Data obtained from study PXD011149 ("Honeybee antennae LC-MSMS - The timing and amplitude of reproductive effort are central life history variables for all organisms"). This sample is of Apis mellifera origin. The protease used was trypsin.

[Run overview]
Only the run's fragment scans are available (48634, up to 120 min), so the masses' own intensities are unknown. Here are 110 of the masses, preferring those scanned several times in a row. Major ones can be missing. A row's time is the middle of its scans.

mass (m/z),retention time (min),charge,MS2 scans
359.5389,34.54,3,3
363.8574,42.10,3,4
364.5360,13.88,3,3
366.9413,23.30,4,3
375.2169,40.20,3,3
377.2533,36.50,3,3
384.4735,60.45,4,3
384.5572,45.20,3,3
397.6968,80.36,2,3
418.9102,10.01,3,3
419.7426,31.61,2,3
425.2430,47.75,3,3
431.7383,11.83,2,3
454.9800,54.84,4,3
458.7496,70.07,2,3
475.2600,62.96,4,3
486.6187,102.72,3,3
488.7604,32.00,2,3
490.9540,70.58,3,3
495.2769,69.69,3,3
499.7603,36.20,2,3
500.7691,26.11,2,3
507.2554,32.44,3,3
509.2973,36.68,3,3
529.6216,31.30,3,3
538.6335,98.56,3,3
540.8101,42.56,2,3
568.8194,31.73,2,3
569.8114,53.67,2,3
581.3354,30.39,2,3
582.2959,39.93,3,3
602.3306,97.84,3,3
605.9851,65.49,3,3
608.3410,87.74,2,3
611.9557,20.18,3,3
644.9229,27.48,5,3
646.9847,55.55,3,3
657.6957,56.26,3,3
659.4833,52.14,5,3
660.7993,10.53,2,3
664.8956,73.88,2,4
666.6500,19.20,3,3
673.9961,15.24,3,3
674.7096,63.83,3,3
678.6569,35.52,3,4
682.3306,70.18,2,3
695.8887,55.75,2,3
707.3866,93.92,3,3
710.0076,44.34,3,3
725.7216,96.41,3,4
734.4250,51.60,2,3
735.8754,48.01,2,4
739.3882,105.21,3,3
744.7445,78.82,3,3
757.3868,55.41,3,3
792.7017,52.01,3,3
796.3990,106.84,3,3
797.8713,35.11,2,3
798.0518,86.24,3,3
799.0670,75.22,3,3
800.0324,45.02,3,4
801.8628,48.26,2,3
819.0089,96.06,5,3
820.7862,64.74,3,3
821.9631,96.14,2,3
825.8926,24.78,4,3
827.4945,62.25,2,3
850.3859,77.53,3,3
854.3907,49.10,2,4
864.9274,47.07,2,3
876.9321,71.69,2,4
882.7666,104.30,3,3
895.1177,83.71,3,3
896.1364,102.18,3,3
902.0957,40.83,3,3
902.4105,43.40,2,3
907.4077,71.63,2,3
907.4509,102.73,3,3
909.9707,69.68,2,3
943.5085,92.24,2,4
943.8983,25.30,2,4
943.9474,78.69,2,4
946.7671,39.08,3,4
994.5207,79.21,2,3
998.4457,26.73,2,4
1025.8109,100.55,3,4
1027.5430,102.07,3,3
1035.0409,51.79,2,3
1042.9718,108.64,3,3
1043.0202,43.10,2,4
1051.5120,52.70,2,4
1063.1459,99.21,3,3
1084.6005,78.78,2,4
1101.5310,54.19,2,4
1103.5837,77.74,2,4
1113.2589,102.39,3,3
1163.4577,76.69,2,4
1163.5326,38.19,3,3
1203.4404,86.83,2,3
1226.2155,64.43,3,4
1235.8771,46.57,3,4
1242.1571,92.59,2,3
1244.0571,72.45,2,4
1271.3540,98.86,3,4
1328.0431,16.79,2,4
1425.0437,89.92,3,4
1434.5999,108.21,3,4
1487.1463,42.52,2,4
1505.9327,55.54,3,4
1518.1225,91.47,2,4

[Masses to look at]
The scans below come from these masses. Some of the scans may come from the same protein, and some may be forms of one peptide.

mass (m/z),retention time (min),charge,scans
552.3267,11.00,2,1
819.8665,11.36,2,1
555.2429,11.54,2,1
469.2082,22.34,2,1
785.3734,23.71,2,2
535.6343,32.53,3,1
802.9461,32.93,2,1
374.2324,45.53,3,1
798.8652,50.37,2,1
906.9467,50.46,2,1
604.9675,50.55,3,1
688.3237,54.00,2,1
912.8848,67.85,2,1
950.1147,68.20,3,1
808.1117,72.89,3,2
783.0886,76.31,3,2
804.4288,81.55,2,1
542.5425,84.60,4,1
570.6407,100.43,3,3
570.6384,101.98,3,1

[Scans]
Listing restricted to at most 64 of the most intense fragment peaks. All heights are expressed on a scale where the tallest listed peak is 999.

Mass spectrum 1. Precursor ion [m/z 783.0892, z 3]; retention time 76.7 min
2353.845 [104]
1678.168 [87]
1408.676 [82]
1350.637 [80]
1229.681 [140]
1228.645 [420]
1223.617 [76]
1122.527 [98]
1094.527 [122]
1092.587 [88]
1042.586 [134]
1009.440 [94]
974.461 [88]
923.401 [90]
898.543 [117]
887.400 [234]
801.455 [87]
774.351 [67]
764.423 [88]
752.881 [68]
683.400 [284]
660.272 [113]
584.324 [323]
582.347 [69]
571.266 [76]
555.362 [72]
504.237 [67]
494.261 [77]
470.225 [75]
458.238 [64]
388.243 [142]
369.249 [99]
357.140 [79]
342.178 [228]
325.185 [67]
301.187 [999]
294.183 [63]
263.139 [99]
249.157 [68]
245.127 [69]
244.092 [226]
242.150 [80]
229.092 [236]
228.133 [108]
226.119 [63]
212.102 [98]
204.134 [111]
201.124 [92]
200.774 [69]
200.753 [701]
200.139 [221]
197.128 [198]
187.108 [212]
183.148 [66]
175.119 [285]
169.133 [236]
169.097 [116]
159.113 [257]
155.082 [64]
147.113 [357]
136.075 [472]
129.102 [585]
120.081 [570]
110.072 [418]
Top candidate: SVVLRPFVTNDFMTGTPAIPGK
Match probability: 90%
From: GMP synthase (glutamine-hydrolyzing) (409846, A0A7M7R5P8)
Identified fragments:
120.081	Imm-F
129.102	y1-H2O
147.113	y1
159.113	a2
169.097	b2-H2O
187.108	b2
204.134	y2
301.187	y3
555.362	b5
683.400	y7
898.543	b8

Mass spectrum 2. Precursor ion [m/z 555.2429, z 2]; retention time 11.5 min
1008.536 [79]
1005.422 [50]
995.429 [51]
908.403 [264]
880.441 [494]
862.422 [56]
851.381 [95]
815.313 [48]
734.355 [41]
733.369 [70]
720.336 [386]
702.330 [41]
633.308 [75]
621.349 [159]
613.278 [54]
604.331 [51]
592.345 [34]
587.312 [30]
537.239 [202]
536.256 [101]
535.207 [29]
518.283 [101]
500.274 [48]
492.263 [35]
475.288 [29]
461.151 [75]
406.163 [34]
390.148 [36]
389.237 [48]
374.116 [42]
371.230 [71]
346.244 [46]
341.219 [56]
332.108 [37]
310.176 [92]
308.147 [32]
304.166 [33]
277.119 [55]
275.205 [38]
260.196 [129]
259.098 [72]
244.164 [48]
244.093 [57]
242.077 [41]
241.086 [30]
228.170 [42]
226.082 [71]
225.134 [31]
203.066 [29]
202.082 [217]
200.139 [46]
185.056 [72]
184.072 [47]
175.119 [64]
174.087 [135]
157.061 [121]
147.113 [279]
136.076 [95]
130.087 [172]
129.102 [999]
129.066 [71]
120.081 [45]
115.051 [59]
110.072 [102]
Top candidate: NSGMSDEELK
Match probability: 99%
From: Uncharacterized protein LOC411417 isoform X2 (LOC411417, A0A7M7GPU6)
Identified fragments:
129.102	y1-H2O
130.087	y1-NH3
147.113	y1
174.087	a2
184.072	b2-H2O
185.056	b2-NH3
202.082	b2
242.077	b3-NH3
260.196	y2
332.108	int. SDE
371.230	y3-H2O
374.116	int. DEE
389.237	y3
390.148	b4
461.151	int. SDEE
500.274	y4-H2O
518.283	y4
633.308	y5
702.330	y6-H2O
720.336	y6
851.381	y7
908.403	y8
995.429	y9

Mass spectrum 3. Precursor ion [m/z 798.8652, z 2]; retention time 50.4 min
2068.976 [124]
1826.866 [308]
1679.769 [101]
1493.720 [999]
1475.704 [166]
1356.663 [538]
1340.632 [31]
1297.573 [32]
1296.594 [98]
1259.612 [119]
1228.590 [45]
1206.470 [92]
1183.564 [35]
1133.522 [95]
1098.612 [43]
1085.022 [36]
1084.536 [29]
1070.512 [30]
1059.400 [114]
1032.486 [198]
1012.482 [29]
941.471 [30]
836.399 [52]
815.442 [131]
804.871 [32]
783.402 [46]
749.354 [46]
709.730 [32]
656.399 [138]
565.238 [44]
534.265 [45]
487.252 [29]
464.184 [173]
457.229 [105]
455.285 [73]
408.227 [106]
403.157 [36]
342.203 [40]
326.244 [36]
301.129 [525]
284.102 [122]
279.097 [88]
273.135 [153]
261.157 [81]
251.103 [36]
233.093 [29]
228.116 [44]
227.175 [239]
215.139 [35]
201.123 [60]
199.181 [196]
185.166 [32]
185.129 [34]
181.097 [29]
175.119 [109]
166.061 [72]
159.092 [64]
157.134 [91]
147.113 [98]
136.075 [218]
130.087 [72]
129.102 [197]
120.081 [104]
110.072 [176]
Top candidate: YHYTPWSQSWNK
Match probability: 99%
From: Lipase maturation factor (724741, A0A7M7G7I7)
Identified fragments:
110.072	Imm-H
129.102	y1-H2O
130.087	y1-NH3
136.075	Imm-Y
147.113	y1
159.092	Imm-W
261.157	y2
273.135	a2
301.129	b2
534.265	y4
565.238	b4
749.354	y6
1032.486	y8
1133.522	y9
1296.594	y10

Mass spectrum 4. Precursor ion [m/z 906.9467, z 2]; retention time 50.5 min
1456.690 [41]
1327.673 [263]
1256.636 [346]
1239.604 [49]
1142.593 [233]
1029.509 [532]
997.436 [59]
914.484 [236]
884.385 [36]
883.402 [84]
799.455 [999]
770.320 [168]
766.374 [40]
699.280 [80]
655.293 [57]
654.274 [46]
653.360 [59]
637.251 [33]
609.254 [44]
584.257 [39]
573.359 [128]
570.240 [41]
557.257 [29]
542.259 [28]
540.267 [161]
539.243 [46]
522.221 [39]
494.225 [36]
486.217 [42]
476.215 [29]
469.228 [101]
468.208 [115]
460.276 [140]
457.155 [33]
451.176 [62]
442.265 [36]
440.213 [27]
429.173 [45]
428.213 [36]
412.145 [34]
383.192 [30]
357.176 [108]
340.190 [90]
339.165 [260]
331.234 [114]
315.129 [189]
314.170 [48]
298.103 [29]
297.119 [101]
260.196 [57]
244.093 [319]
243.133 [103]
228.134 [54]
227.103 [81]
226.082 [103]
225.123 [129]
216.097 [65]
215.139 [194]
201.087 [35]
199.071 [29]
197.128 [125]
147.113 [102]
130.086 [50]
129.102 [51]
Top candidate: ELNEANIDDPELEAIK
Match probability: 99%
From: Polyadenylate-binding protein 2-B (409558, A0A7M7GVZ7)
Identified fragments:
129.102	y1-H2O
130.086	y1-NH3
147.113	y1
201.087	int. EA
215.139	a2
216.097	int. NE-CO
225.123	b2-H2O
226.082	int. NE-H2O
227.103	int. PE
228.134	int. LN
243.133	b2
244.093	int. NE
260.196	y2
297.119	int. NEA-H2O
314.170	int. LEA
315.129	int. NEA
331.234	y3
339.165	b3-H2O
357.176	b3
428.213	int. LNEA
429.173	int. NEAN
442.265	y4-H2O
457.155	int. DDPE
460.276	y4
468.208	b4-H2O
469.228	int. PELE
486.217	b4
539.243	b5-H2O
540.267	int. PELEA
557.257	b5
573.359	y5
654.274	b6-NH3
766.374	b7-H2O
799.455	y7
914.484	y8
1029.509	y9
1142.593	y10
1239.604	y11-NH3
1256.636	y11
1327.673	y12

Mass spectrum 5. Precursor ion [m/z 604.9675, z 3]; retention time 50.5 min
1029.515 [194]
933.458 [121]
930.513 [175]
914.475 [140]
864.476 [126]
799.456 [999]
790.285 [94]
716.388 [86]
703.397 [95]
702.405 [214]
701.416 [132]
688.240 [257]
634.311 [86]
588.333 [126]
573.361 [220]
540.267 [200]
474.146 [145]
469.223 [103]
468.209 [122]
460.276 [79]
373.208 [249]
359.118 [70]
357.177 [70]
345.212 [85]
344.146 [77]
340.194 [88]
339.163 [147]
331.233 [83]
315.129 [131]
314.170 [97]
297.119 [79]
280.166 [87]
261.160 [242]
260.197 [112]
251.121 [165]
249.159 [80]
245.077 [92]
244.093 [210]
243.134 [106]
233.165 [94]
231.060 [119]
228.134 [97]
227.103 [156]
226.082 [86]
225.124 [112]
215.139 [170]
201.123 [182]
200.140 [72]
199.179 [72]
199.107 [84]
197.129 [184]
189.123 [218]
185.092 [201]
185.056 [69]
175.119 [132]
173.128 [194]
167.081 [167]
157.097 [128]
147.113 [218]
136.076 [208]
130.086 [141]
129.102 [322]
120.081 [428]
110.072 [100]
Same neutral mass as scan 4, at another charge and at about the same time. Shared peaks include scan 4's y1, y2, y3, y4, y5, y7, y8 and y9.
Top candidate: ELNEANIDDPELEAIK
Match probability: 99%
From: Polyadenylate-binding protein 2-B (409558, A0A7M7GVZ7)
Identified fragments:
129.102	y1-H2O
130.086	y1-NH3
147.113	y1
215.139	a2
225.124	b2-H2O
243.134	b2
260.197	y2
297.119	int. NEA-H2O
314.170	int. LEA
315.129	int. NEA
331.233	y3
339.163	b3-H2O
344.146	int. IDD
357.177	b3
460.276	y4
468.209	b4-H2O
540.267	int. PELEA
573.361	y5
702.405	y6
799.456	y7
914.475	y8
1029.515	y9

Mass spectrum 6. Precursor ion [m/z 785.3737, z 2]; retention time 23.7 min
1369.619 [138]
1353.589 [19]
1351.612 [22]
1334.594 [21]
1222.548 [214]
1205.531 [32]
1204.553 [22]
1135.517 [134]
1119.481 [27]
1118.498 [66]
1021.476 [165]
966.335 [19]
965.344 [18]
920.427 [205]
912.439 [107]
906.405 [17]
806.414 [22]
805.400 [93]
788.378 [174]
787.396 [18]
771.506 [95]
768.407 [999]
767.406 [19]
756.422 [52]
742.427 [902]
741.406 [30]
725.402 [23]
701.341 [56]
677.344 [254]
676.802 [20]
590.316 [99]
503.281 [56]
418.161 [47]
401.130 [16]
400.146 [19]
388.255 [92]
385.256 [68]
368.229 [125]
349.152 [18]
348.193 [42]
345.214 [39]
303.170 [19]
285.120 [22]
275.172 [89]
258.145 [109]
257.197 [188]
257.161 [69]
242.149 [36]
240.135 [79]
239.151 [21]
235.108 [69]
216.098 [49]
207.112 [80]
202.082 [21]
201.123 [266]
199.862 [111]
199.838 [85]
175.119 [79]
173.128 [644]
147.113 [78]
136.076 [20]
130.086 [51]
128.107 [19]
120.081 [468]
Top candidate: SIFSNTDQSSDIQK
Match probability: 99%
From: Nuclear pore complex protein Nup50 isoform X1 (LOC410864, A0A7M7GVT8)
Identified fragments:
120.081	Imm-F
130.086	y1-NH3
147.113	y1
173.128	a2
201.123	b2
202.082	int. SN
207.112	int. FS-CO
216.098	int. NT
235.108	int. FS
242.149	int. IQ
257.161	y2-H2O
258.145	y2-NH3
275.172	y2
348.193	b3
349.152	int. FSN
388.255	y3
503.281	y4
590.316	y5
676.802	y12-NH3++
677.344	y6
787.396	y7-H2O
788.378	y7-NH3
805.400	y7
920.427	y8
1021.476	y9
1118.498	y10-NH3
1135.517	y10
1204.553	y11-H2O
1205.531	y11-NH3
1222.548	y11
1351.612	y12-H2O
1369.619	y12

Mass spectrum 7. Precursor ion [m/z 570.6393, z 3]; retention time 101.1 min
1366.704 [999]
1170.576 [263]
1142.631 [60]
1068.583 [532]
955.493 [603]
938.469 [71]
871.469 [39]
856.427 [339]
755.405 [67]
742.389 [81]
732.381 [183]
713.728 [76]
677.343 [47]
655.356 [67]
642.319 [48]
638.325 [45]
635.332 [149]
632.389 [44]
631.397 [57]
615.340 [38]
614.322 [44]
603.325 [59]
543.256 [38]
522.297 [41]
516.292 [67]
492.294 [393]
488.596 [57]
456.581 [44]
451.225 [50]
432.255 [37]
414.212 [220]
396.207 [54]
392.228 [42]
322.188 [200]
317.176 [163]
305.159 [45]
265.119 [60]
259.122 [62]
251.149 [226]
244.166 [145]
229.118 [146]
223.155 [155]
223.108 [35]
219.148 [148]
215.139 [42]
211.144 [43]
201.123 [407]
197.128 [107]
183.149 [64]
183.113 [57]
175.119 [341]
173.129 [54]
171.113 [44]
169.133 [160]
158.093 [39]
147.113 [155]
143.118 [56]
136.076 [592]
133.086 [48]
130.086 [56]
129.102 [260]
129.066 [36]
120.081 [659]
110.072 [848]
Top candidate: VEYLHLVNSYGLFR
Match probability: 99%
From: Lipase maturation factor (724741, A0A7M7G7I7)
Identified fragments:
110.072	Imm-H
120.081	Imm-F
136.076	Imm-Y
143.118	int. GL-CO
158.093	y1-NH3
171.113	int. GL
175.119	y1
201.123	a2
223.155	int. LH-CO
229.118	b2
251.149	int. LH
305.159	y2-NH3
322.188	y2
414.212	int. YLH
492.294	y4
543.256	int. EYLH
603.325	y10++
638.325	b11++
642.319	b5
655.356	y5
742.389	y6
755.405	b6
856.427	y7
938.469	y8-NH3
955.493	y8
1068.583	y9

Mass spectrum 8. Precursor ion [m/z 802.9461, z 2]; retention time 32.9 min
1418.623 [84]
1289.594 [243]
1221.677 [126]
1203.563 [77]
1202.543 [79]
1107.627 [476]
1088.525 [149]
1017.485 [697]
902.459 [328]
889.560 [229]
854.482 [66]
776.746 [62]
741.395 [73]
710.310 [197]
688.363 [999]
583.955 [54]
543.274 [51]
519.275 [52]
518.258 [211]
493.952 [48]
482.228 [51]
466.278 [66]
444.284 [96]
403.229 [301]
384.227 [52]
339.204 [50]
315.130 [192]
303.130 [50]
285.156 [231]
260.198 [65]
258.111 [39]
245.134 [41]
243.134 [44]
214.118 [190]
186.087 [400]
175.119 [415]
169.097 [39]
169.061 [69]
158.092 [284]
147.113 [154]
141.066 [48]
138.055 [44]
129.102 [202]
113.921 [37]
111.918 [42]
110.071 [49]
Top candidate: VNAVNPGVITTNLHR
Match probability: 99%
From: Uncharacterized protein LOC411417 isoform X2 (LOC411417, A0A7M7GPU6)
Identified fragments:
110.071	Imm-H
158.092	y1-NH3
175.119	y1
214.118	b2
285.156	b3
384.227	b4
741.395	y6
854.482	y7
1107.627	y10
1221.677	y11
Apparently also in the isolation window: NAESNADVDGLDLDR, 2+, precursor 802.36. Ions: b2 186.087, b3 315.130, y3 403.229, y4 518.258, y6 688.363, y8 902.459, y9 1017.485, y10 1088.525, y12 1289.594

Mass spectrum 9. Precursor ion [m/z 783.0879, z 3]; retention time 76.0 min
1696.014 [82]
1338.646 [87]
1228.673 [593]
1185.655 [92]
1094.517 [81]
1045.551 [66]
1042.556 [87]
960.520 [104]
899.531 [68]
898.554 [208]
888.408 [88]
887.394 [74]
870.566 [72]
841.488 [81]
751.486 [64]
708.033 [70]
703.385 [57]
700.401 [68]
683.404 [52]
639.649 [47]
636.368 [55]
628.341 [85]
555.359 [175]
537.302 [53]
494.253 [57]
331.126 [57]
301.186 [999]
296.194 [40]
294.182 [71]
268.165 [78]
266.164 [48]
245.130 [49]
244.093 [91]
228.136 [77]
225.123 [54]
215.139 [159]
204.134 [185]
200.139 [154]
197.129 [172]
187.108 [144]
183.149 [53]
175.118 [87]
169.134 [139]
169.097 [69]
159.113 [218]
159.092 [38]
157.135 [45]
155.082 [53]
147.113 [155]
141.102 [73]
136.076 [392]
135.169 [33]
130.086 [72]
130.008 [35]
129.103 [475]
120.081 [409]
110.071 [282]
The same precursor as scan 1. The peaks in common include that scan's b2, b5, b8, y1, y2, y3 and y7.
Top candidate: SVVLRPFVTNDFMTGTPAIPGK
Match probability: 90%
From: GMP synthase (glutamine-hydrolyzing) (409846, A0A7M7R5P8)
Identified fragments:
120.081	Imm-F
129.103	y1-H2O
130.086	y1-NH3
147.113	y1
155.082	int. PG
159.113	a2
169.097	b2-H2O
187.108	b2
204.134	y2
245.130	int. PF
268.165	b3-H2O
301.186	y3
331.126	int. TND
555.359	b5
683.404	y7
841.488	y9
898.554	b8
1228.673	b11

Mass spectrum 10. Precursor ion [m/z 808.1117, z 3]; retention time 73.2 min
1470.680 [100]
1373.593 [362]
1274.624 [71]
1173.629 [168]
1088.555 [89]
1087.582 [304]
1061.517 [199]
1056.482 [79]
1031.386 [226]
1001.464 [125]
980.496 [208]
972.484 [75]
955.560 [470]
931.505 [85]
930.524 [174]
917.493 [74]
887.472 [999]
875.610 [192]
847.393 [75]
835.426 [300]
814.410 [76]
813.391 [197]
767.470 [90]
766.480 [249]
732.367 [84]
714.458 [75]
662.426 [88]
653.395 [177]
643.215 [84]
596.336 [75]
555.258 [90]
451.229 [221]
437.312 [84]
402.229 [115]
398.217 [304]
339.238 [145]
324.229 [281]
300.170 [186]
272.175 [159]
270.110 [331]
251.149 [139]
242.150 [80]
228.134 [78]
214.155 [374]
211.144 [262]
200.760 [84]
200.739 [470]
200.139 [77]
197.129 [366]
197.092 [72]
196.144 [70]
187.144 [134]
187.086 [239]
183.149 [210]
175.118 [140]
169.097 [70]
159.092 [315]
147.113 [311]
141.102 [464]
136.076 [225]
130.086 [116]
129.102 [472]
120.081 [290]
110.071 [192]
Top candidate: SNKPLIIPGDLTNETDVQNIIK
Match probability: 90%
From: Uncharacterized protein LOC411417 isoform X2 (LOC411417, A0A7M7GPU6)
Identified fragments:
129.102	y1-H2O
130.086	y1-NH3
147.113	y1
187.144	y3++
653.395	b6
766.480	b7
930.524	y8
Apparently also in the isolation window: DMHGDSPYQIMFGPDIC(+57.02)GPGTK, 3+, precursor 808.35. Ions: b6 643.215, y7 732.367, y8 847.393, y10 1001.464, b9 1031.386

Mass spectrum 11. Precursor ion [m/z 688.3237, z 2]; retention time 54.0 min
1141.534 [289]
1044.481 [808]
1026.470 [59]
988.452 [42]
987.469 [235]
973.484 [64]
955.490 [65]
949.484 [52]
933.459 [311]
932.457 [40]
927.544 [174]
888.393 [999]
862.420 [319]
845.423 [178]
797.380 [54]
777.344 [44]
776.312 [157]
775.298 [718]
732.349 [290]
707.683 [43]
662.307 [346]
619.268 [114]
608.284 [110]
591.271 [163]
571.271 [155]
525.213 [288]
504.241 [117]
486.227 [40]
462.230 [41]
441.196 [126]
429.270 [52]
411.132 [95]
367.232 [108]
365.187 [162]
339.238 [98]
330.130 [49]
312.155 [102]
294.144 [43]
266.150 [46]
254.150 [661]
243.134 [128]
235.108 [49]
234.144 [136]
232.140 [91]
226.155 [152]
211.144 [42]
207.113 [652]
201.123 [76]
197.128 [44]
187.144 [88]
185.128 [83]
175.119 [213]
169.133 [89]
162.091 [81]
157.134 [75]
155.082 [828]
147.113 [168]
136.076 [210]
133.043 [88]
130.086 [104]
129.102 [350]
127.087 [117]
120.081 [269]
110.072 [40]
Top candidate: SFPGVLSYC(+57.02)MSK
Match probability: 99%
From: Uncharacterized protein LOC411417 isoform X2 (LOC411417, A0A7M7GPU6)
Identified fragments:
120.081	Imm-F
127.087	int. PG-CO
129.102	y1-H2O
130.086	y1-NH3
133.043	Imm-C(cam)
136.076	Imm-Y
147.113	y1
155.082	int. PG
201.123	int. LS
207.113	a2
234.144	y2
235.108	b2
254.150	int. PGV
365.187	y3
367.232	int. PGVL
411.132	int. SYC(+57.02)
525.213	y4
571.271	y10++
888.393	y7
987.469	y8
1026.470	y9-H2O
1044.481	y9
1141.534	y10

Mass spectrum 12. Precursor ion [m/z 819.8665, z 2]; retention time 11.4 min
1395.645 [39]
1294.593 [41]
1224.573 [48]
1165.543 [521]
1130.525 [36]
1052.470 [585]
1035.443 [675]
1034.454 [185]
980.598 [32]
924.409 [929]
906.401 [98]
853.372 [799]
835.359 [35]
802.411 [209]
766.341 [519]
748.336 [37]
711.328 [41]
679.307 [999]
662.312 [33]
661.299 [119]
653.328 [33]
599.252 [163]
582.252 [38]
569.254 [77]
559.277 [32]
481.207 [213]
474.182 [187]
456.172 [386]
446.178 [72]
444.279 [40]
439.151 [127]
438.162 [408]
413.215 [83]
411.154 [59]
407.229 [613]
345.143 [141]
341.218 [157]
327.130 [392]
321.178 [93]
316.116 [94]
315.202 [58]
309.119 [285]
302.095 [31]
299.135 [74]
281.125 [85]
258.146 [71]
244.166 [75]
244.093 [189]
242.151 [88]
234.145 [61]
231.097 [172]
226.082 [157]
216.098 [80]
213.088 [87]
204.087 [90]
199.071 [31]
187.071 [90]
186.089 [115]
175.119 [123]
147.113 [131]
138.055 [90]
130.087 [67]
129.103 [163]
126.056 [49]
Top candidate: ENTEIQASSPTC(+57.02)SSK
Match probability: 99%
From: Nuclear pore complex protein Nup50 isoform X1 (LOC410864, A0A7M7GVT8)
Identified fragments:
129.103	y1-H2O
130.087	y1-NH3
147.113	y1
213.088	int. TE-H2O
216.098	a2
226.082	b2-H2O
231.097	int. TE
234.145	y2
242.151	int. IQ
244.093	b2
321.178	y3
327.130	b3-H2O
345.143	b3
456.172	b4-H2O
474.182	b4
481.207	y4
569.254	b5-H2O
582.252	y5
661.299	y6-H2O
679.307	y6
748.336	y7-H2O
766.341	y7
835.359	y8-H2O
853.372	y8
906.401	y9-H2O
924.409	y9
1034.454	y10-H2O
1035.443	y10-NH3
1052.470	y10
1165.543	y11
1294.593	y12
1395.645	y13

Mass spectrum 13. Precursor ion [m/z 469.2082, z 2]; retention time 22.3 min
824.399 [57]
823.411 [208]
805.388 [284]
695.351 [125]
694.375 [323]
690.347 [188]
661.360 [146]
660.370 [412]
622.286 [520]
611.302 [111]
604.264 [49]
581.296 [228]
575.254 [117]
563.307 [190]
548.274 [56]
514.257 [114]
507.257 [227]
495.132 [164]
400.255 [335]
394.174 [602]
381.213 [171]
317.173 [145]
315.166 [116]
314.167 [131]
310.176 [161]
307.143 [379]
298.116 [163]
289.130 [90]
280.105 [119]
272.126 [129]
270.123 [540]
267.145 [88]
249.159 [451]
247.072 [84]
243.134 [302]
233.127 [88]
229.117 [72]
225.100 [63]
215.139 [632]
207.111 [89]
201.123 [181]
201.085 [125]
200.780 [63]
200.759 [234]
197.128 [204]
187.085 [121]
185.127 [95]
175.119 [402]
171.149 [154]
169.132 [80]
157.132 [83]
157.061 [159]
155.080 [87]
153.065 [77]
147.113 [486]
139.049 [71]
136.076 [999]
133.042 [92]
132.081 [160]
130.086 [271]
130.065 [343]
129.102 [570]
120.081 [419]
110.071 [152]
Top candidate: EWDLSC(+57.02)K
Match probability: 99%
From: RNA-binding protein 1 isoform X1 (413835, A0A7M7RB00)
Identified fragments:
129.102	y1-H2O
130.086	y1-NH3
133.042	Imm-C(cam)
147.113	y1
289.130	y2-H2O
298.116	b2-H2O
307.143	y2
394.174	y3
507.257	y4
622.286	y5

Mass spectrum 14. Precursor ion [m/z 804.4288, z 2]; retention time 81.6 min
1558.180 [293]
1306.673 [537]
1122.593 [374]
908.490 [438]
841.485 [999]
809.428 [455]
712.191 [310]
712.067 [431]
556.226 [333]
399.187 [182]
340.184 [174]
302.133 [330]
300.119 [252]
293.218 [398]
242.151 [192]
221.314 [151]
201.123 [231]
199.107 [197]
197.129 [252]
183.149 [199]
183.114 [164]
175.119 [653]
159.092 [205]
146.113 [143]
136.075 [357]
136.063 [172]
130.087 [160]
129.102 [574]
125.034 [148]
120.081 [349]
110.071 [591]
Top candidate: ISTPSDVVTFWTVR
Match probability: 90%
From: Lipase maturation factor (724741, A0A7M7G7I7)
Identified fragments:
120.081	Imm-F
159.092	Imm-W
175.119	y1
183.114	b2-H2O
201.123	b2
300.119	int. PSD
302.133	int. SDV
399.187	int. PSDV
809.428	y6
908.490	y7
1122.593	y9
1306.673	y11

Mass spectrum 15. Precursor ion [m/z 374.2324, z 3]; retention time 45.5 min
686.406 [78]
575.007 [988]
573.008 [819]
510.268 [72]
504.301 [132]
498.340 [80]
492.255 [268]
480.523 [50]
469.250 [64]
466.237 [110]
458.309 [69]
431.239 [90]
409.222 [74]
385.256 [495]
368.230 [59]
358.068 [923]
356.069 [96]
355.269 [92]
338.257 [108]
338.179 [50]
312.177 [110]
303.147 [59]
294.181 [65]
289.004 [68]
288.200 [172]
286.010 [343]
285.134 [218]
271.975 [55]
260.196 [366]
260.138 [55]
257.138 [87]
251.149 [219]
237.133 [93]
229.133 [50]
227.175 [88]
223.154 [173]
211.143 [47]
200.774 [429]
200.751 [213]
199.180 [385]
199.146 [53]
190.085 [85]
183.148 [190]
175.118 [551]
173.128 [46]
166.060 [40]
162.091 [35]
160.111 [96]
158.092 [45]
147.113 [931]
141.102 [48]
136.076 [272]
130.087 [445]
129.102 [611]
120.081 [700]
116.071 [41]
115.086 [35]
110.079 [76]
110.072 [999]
Top candidate: HISATLLPIR
Match probability: 99%
From: GMP synthase (glutamine-hydrolyzing) (409846, A0A7M7R5P8)
Identified fragments:
110.072	Imm-H
158.092	y1-NH3
175.118	y1
223.154	a2
251.149	b2
288.200	y2
312.177	b6++
338.179	b3
368.230	precursor-H2O+++
385.256	y3
409.222	b4
492.255	b5-H2O
498.340	y4
510.268	b5

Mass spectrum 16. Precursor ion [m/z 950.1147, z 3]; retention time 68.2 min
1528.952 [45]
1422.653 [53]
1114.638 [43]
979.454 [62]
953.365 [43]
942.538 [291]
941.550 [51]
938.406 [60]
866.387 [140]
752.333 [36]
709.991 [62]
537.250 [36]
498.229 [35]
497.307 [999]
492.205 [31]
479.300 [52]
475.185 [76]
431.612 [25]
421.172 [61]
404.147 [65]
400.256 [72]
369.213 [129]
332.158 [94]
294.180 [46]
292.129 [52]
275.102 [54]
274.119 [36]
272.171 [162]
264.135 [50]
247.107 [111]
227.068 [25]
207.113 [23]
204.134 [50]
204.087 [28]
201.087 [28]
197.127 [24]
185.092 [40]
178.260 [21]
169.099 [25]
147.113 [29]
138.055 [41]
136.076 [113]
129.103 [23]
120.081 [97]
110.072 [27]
Top candidate: TTTSTNASPFSFLANNNTINTNDTSSK
Match probability: 60%
From: Nuclear pore complex protein Nup50 isoform X1 (LOC410864, A0A7M7GVT8), if the peptide is right
Identified fragments:
120.081	Imm-F
129.103	y1-H2O
147.113	y1
185.092	b2-H2O
537.250	y5
752.333	y7
866.387	y8
979.454	y9
1422.653	y13

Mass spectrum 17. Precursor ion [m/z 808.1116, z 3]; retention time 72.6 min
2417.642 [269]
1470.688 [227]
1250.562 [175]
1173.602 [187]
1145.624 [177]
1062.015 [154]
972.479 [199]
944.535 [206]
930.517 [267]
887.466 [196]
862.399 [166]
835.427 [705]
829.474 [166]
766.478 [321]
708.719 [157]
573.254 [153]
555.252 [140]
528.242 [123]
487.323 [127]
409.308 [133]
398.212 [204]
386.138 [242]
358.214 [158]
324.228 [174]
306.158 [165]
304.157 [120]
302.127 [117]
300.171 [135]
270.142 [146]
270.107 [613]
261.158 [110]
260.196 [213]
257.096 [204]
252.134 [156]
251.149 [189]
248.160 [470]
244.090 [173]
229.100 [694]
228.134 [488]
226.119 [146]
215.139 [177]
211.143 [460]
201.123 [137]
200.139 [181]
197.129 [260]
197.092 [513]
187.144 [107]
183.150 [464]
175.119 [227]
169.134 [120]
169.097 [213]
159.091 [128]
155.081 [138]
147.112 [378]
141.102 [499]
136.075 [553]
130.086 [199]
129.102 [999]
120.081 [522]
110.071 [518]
The same precursor as scan 10. The peaks in common include that scan's b7, y1, y3++ and y8.
Top candidate: SNKPLIIPGDLTNETDVQNIIK
Match probability: 90%
From: Uncharacterized protein LOC411417 isoform X2 (LOC411417, A0A7M7GPU6)
Identified fragments:
129.102	y1-H2O
130.086	y1-NH3
147.112	y1
187.144	y3++
260.196	y2
487.323	y4
766.478	b7
829.474	y7
930.517	y8
1173.602	y10

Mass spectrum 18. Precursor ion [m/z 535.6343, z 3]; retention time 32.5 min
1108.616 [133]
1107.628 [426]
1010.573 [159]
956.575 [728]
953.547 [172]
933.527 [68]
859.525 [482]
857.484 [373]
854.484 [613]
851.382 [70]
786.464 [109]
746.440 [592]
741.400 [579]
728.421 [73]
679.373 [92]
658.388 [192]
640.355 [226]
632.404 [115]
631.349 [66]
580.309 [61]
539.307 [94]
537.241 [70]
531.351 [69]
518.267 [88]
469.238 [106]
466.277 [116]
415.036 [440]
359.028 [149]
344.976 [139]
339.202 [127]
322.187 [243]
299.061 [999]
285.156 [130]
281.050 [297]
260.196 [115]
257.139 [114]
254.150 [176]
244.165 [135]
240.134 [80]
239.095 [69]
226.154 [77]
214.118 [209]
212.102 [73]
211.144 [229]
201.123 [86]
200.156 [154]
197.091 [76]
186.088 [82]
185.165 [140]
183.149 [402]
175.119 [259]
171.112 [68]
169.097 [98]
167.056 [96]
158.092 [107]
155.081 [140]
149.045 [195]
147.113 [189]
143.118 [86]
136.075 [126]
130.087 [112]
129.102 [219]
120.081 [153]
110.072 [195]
Same neutral mass as scan 8, in a different charge state and at about the same time. Recurring here: scan 8's b2, b3, y1, y6, y7 and y10.
Top candidate: VNAVNPGVITTNLHR
Match probability: 99%
From: Uncharacterized protein LOC411417 isoform X2 (LOC411417, A0A7M7GPU6)
Identified fragments:
110.072	Imm-H
158.092	y1-NH3
175.119	y1
197.091	b2-NH3
214.118	b2
254.150	int. PGV
285.156	b3
539.307	y4
640.355	y5
741.400	y6
854.484	y7
953.547	y8
1010.573	y9
1107.628	y10

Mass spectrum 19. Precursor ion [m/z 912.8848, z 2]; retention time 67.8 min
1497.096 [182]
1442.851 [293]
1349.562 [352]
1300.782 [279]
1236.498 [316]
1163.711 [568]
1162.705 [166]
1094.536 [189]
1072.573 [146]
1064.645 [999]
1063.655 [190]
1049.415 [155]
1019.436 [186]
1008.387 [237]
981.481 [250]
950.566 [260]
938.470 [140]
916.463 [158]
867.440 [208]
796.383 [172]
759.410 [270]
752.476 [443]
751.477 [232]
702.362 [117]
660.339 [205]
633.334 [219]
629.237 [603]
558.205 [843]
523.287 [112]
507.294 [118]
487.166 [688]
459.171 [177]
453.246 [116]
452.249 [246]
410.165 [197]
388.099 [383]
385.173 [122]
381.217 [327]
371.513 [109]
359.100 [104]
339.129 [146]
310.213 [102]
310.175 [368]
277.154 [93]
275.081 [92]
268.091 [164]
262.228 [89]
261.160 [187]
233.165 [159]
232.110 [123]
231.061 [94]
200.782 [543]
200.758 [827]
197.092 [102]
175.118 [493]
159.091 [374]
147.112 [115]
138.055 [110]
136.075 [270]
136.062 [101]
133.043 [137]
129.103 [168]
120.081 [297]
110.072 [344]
Top candidate: DTC(+57.02)VLEVDDIEDMDR
Match probability: 40%
From: C2 domain-containing protein 5 isoform X1 (LOC726875, A0A7M7MR26), if the peptide is right
Identified fragments:
133.043	Imm-C(cam)
175.118	y1
359.100	b3-H2O
1008.387	y8
1236.498	y10
1349.562	y11

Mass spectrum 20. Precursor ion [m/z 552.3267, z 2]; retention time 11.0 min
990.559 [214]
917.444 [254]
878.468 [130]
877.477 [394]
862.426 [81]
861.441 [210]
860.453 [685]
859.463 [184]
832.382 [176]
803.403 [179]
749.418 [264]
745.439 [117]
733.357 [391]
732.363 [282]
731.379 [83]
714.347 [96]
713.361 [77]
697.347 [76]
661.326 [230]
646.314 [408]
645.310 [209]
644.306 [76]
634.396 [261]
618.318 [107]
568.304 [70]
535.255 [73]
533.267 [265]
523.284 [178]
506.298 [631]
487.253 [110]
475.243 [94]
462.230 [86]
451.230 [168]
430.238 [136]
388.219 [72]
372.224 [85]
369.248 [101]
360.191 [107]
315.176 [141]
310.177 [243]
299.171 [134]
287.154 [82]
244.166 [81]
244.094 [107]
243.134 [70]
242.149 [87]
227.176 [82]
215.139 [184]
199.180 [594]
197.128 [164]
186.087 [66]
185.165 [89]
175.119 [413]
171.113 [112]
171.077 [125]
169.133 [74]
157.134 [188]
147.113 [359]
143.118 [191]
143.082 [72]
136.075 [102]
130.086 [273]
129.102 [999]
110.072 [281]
Top candidate: IIQDKPVYK
Match probability: 99%
From: Lipase maturation factor (724741, A0A7M7G7I7)
Identified fragments:
129.102	y1-H2O
130.086	y1-NH3
136.075	Imm-Y
147.113	y1
199.180	a2
227.176	b2
310.177	y2
360.191	int. PVY
430.238	y7-H2O++
506.298	y4
634.396	y5
749.418	y6
859.463	y7-H2O
860.453	y7-NH3
877.477	y7
990.559	y8

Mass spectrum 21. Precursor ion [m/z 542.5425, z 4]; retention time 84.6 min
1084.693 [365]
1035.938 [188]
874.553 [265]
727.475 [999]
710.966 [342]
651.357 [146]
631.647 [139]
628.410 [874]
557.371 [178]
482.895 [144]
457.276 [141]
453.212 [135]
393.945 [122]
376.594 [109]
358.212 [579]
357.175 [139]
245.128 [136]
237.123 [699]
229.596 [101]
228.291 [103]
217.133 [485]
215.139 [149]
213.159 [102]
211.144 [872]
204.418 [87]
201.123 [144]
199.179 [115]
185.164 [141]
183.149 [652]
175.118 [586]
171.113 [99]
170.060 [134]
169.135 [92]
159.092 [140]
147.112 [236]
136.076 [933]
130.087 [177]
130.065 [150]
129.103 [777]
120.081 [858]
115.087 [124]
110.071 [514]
Top candidate: unidentified

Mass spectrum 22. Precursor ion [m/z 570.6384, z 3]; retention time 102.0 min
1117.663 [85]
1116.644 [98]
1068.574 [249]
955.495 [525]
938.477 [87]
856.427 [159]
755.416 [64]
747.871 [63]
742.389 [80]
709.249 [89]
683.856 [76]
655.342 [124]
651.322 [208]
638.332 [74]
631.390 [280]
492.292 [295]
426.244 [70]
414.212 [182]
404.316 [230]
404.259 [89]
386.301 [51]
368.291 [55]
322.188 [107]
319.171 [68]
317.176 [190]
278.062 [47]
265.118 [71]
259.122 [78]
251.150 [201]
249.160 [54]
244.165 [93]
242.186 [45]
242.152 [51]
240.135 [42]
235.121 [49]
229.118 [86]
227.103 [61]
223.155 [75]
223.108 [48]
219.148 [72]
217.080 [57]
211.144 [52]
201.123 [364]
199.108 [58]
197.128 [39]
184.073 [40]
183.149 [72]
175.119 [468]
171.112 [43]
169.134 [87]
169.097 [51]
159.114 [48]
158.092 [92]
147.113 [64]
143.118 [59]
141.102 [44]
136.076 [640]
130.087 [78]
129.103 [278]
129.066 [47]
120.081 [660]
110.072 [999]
The same precursor as scan 7. Shared peaks include scan 7's b11++, y1, y2, y4, y6, y7, y8 and y9.
Top candidate: VEYLHLVNSYGLFR
Match probability: 99%
From: Lipase maturation factor (724741, A0A7M7G7I7)
Identified fragments:
110.072	Imm-H
120.081	Imm-F
136.076	Imm-Y
143.118	int. GL-CO
158.092	y1-NH3
171.112	int. GL
175.119	y1
201.123	a2
223.155	int. LH-CO
229.118	b2
251.150	int. LH
322.188	y2
414.212	int. YLH
492.292	y4
638.332	b11++
742.389	y6
755.416	b6
856.427	y7
938.477	y8-NH3
955.495	y8
1068.574	y9

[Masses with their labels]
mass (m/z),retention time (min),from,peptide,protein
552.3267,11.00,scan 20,IIQDKPVYK,Lipase maturation factor (A0A7M7G7I7)
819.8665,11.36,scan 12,ENTEIQASSPTC(+57.02)SSK,Nuclear pore complex protein Nup50 isoform X1 (A0A7M7GVT8)
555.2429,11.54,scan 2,NSGMSDEELK,Uncharacterized protein LOC411417 isoform X2 (A0A7M7GPU6)
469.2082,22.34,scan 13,EWDLSC(+57.02)K,RNA-binding protein 1 isoform X1 (A0A7M7RB00)
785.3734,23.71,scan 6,SIFSNTDQSSDIQK,Nuclear pore complex protein Nup50 isoform X1 (A0A7M7GVT8)
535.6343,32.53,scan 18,VNAVNPGVITTNLHR,Uncharacterized protein LOC411417 isoform X2 (A0A7M7GPU6)
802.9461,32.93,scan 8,VNAVNPGVITTNLHR,Uncharacterized protein LOC411417 isoform X2 (A0A7M7GPU6)
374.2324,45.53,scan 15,HISATLLPIR,GMP synthase (glutamine-hydrolyzing) (A0A7M7R5P8)
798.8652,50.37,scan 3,YHYTPWSQSWNK,Lipase maturation factor (A0A7M7G7I7)
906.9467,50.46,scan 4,ELNEANIDDPELEAIK,Polyadenylate-binding protein 2-B (A0A7M7GVZ7)
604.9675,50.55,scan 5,ELNEANIDDPELEAIK,Polyadenylate-binding protein 2-B (A0A7M7GVZ7)
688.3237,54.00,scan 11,SFPGVLSYC(+57.02)MSK,Uncharacterized protein LOC411417 isoform X2 (A0A7M7GPU6)
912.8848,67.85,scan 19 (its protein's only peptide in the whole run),DTC(+57.02)VLEVDDIEDMDR (only a guess),"C2 domain-containing protein 5 isoform X1 (A0A7M7MR26), if the peptide is right (rests on one peptide)"
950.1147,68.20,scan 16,TTTSTNASPFSFLANNNTINTNDTSSK (uncertain),"Nuclear pore complex protein Nup50 isoform X1 (A0A7M7GVT8), if the peptide is right"
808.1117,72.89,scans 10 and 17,SNKPLIIPGDLTNETDVQNIIK,Uncharacterized protein LOC411417 isoform X2 (A0A7M7GPU6)
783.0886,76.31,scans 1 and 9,SVVLRPFVTNDFMTGTPAIPGK,GMP synthase (glutamine-hydrolyzing) (A0A7M7R5P8)
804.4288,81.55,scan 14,ISTPSDVVTFWTVR,Lipase maturation factor (A0A7M7G7I7)
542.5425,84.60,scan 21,unknown,-
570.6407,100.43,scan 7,VEYLHLVNSYGLFR,Lipase maturation factor (A0A7M7G7I7)
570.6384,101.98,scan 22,VEYLHLVNSYGLFR,Lipase maturation factor (A0A7M7G7I7)

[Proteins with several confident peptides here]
- Scans 1, 9 and 15: 2 peptides of GMP synthase (glutamine-hydrolyzing) (409846, A0A7M7R5P8). These scans cover residues 527-536 and 659-680 of its 718 residues.
- Scans 2, 8, 10, 11, 17 and 18: 4 peptides of Uncharacterized protein LOC411417 isoform X2 (LOC411417, A0A7M7GPU6). These scans cover residues 763-784, 856-867 and 888-912 of its 965 residues.
- Scans 3, 7, 14, 20 and 22: 4 peptides of Lipase maturation factor (724741, A0A7M7G7I7). These scans cover residues 152-165, 428-441, 548-559 and 591-599 of its 648 residues.
- Scans 6 and 12: 2 peptides of Nuclear pore complex protein Nup50 isoform X1 (LOC410864, A0A7M7GVT8). These scans cover residues 123-137 and 277-290 of its 531 residues. Scan 16 may belong here too.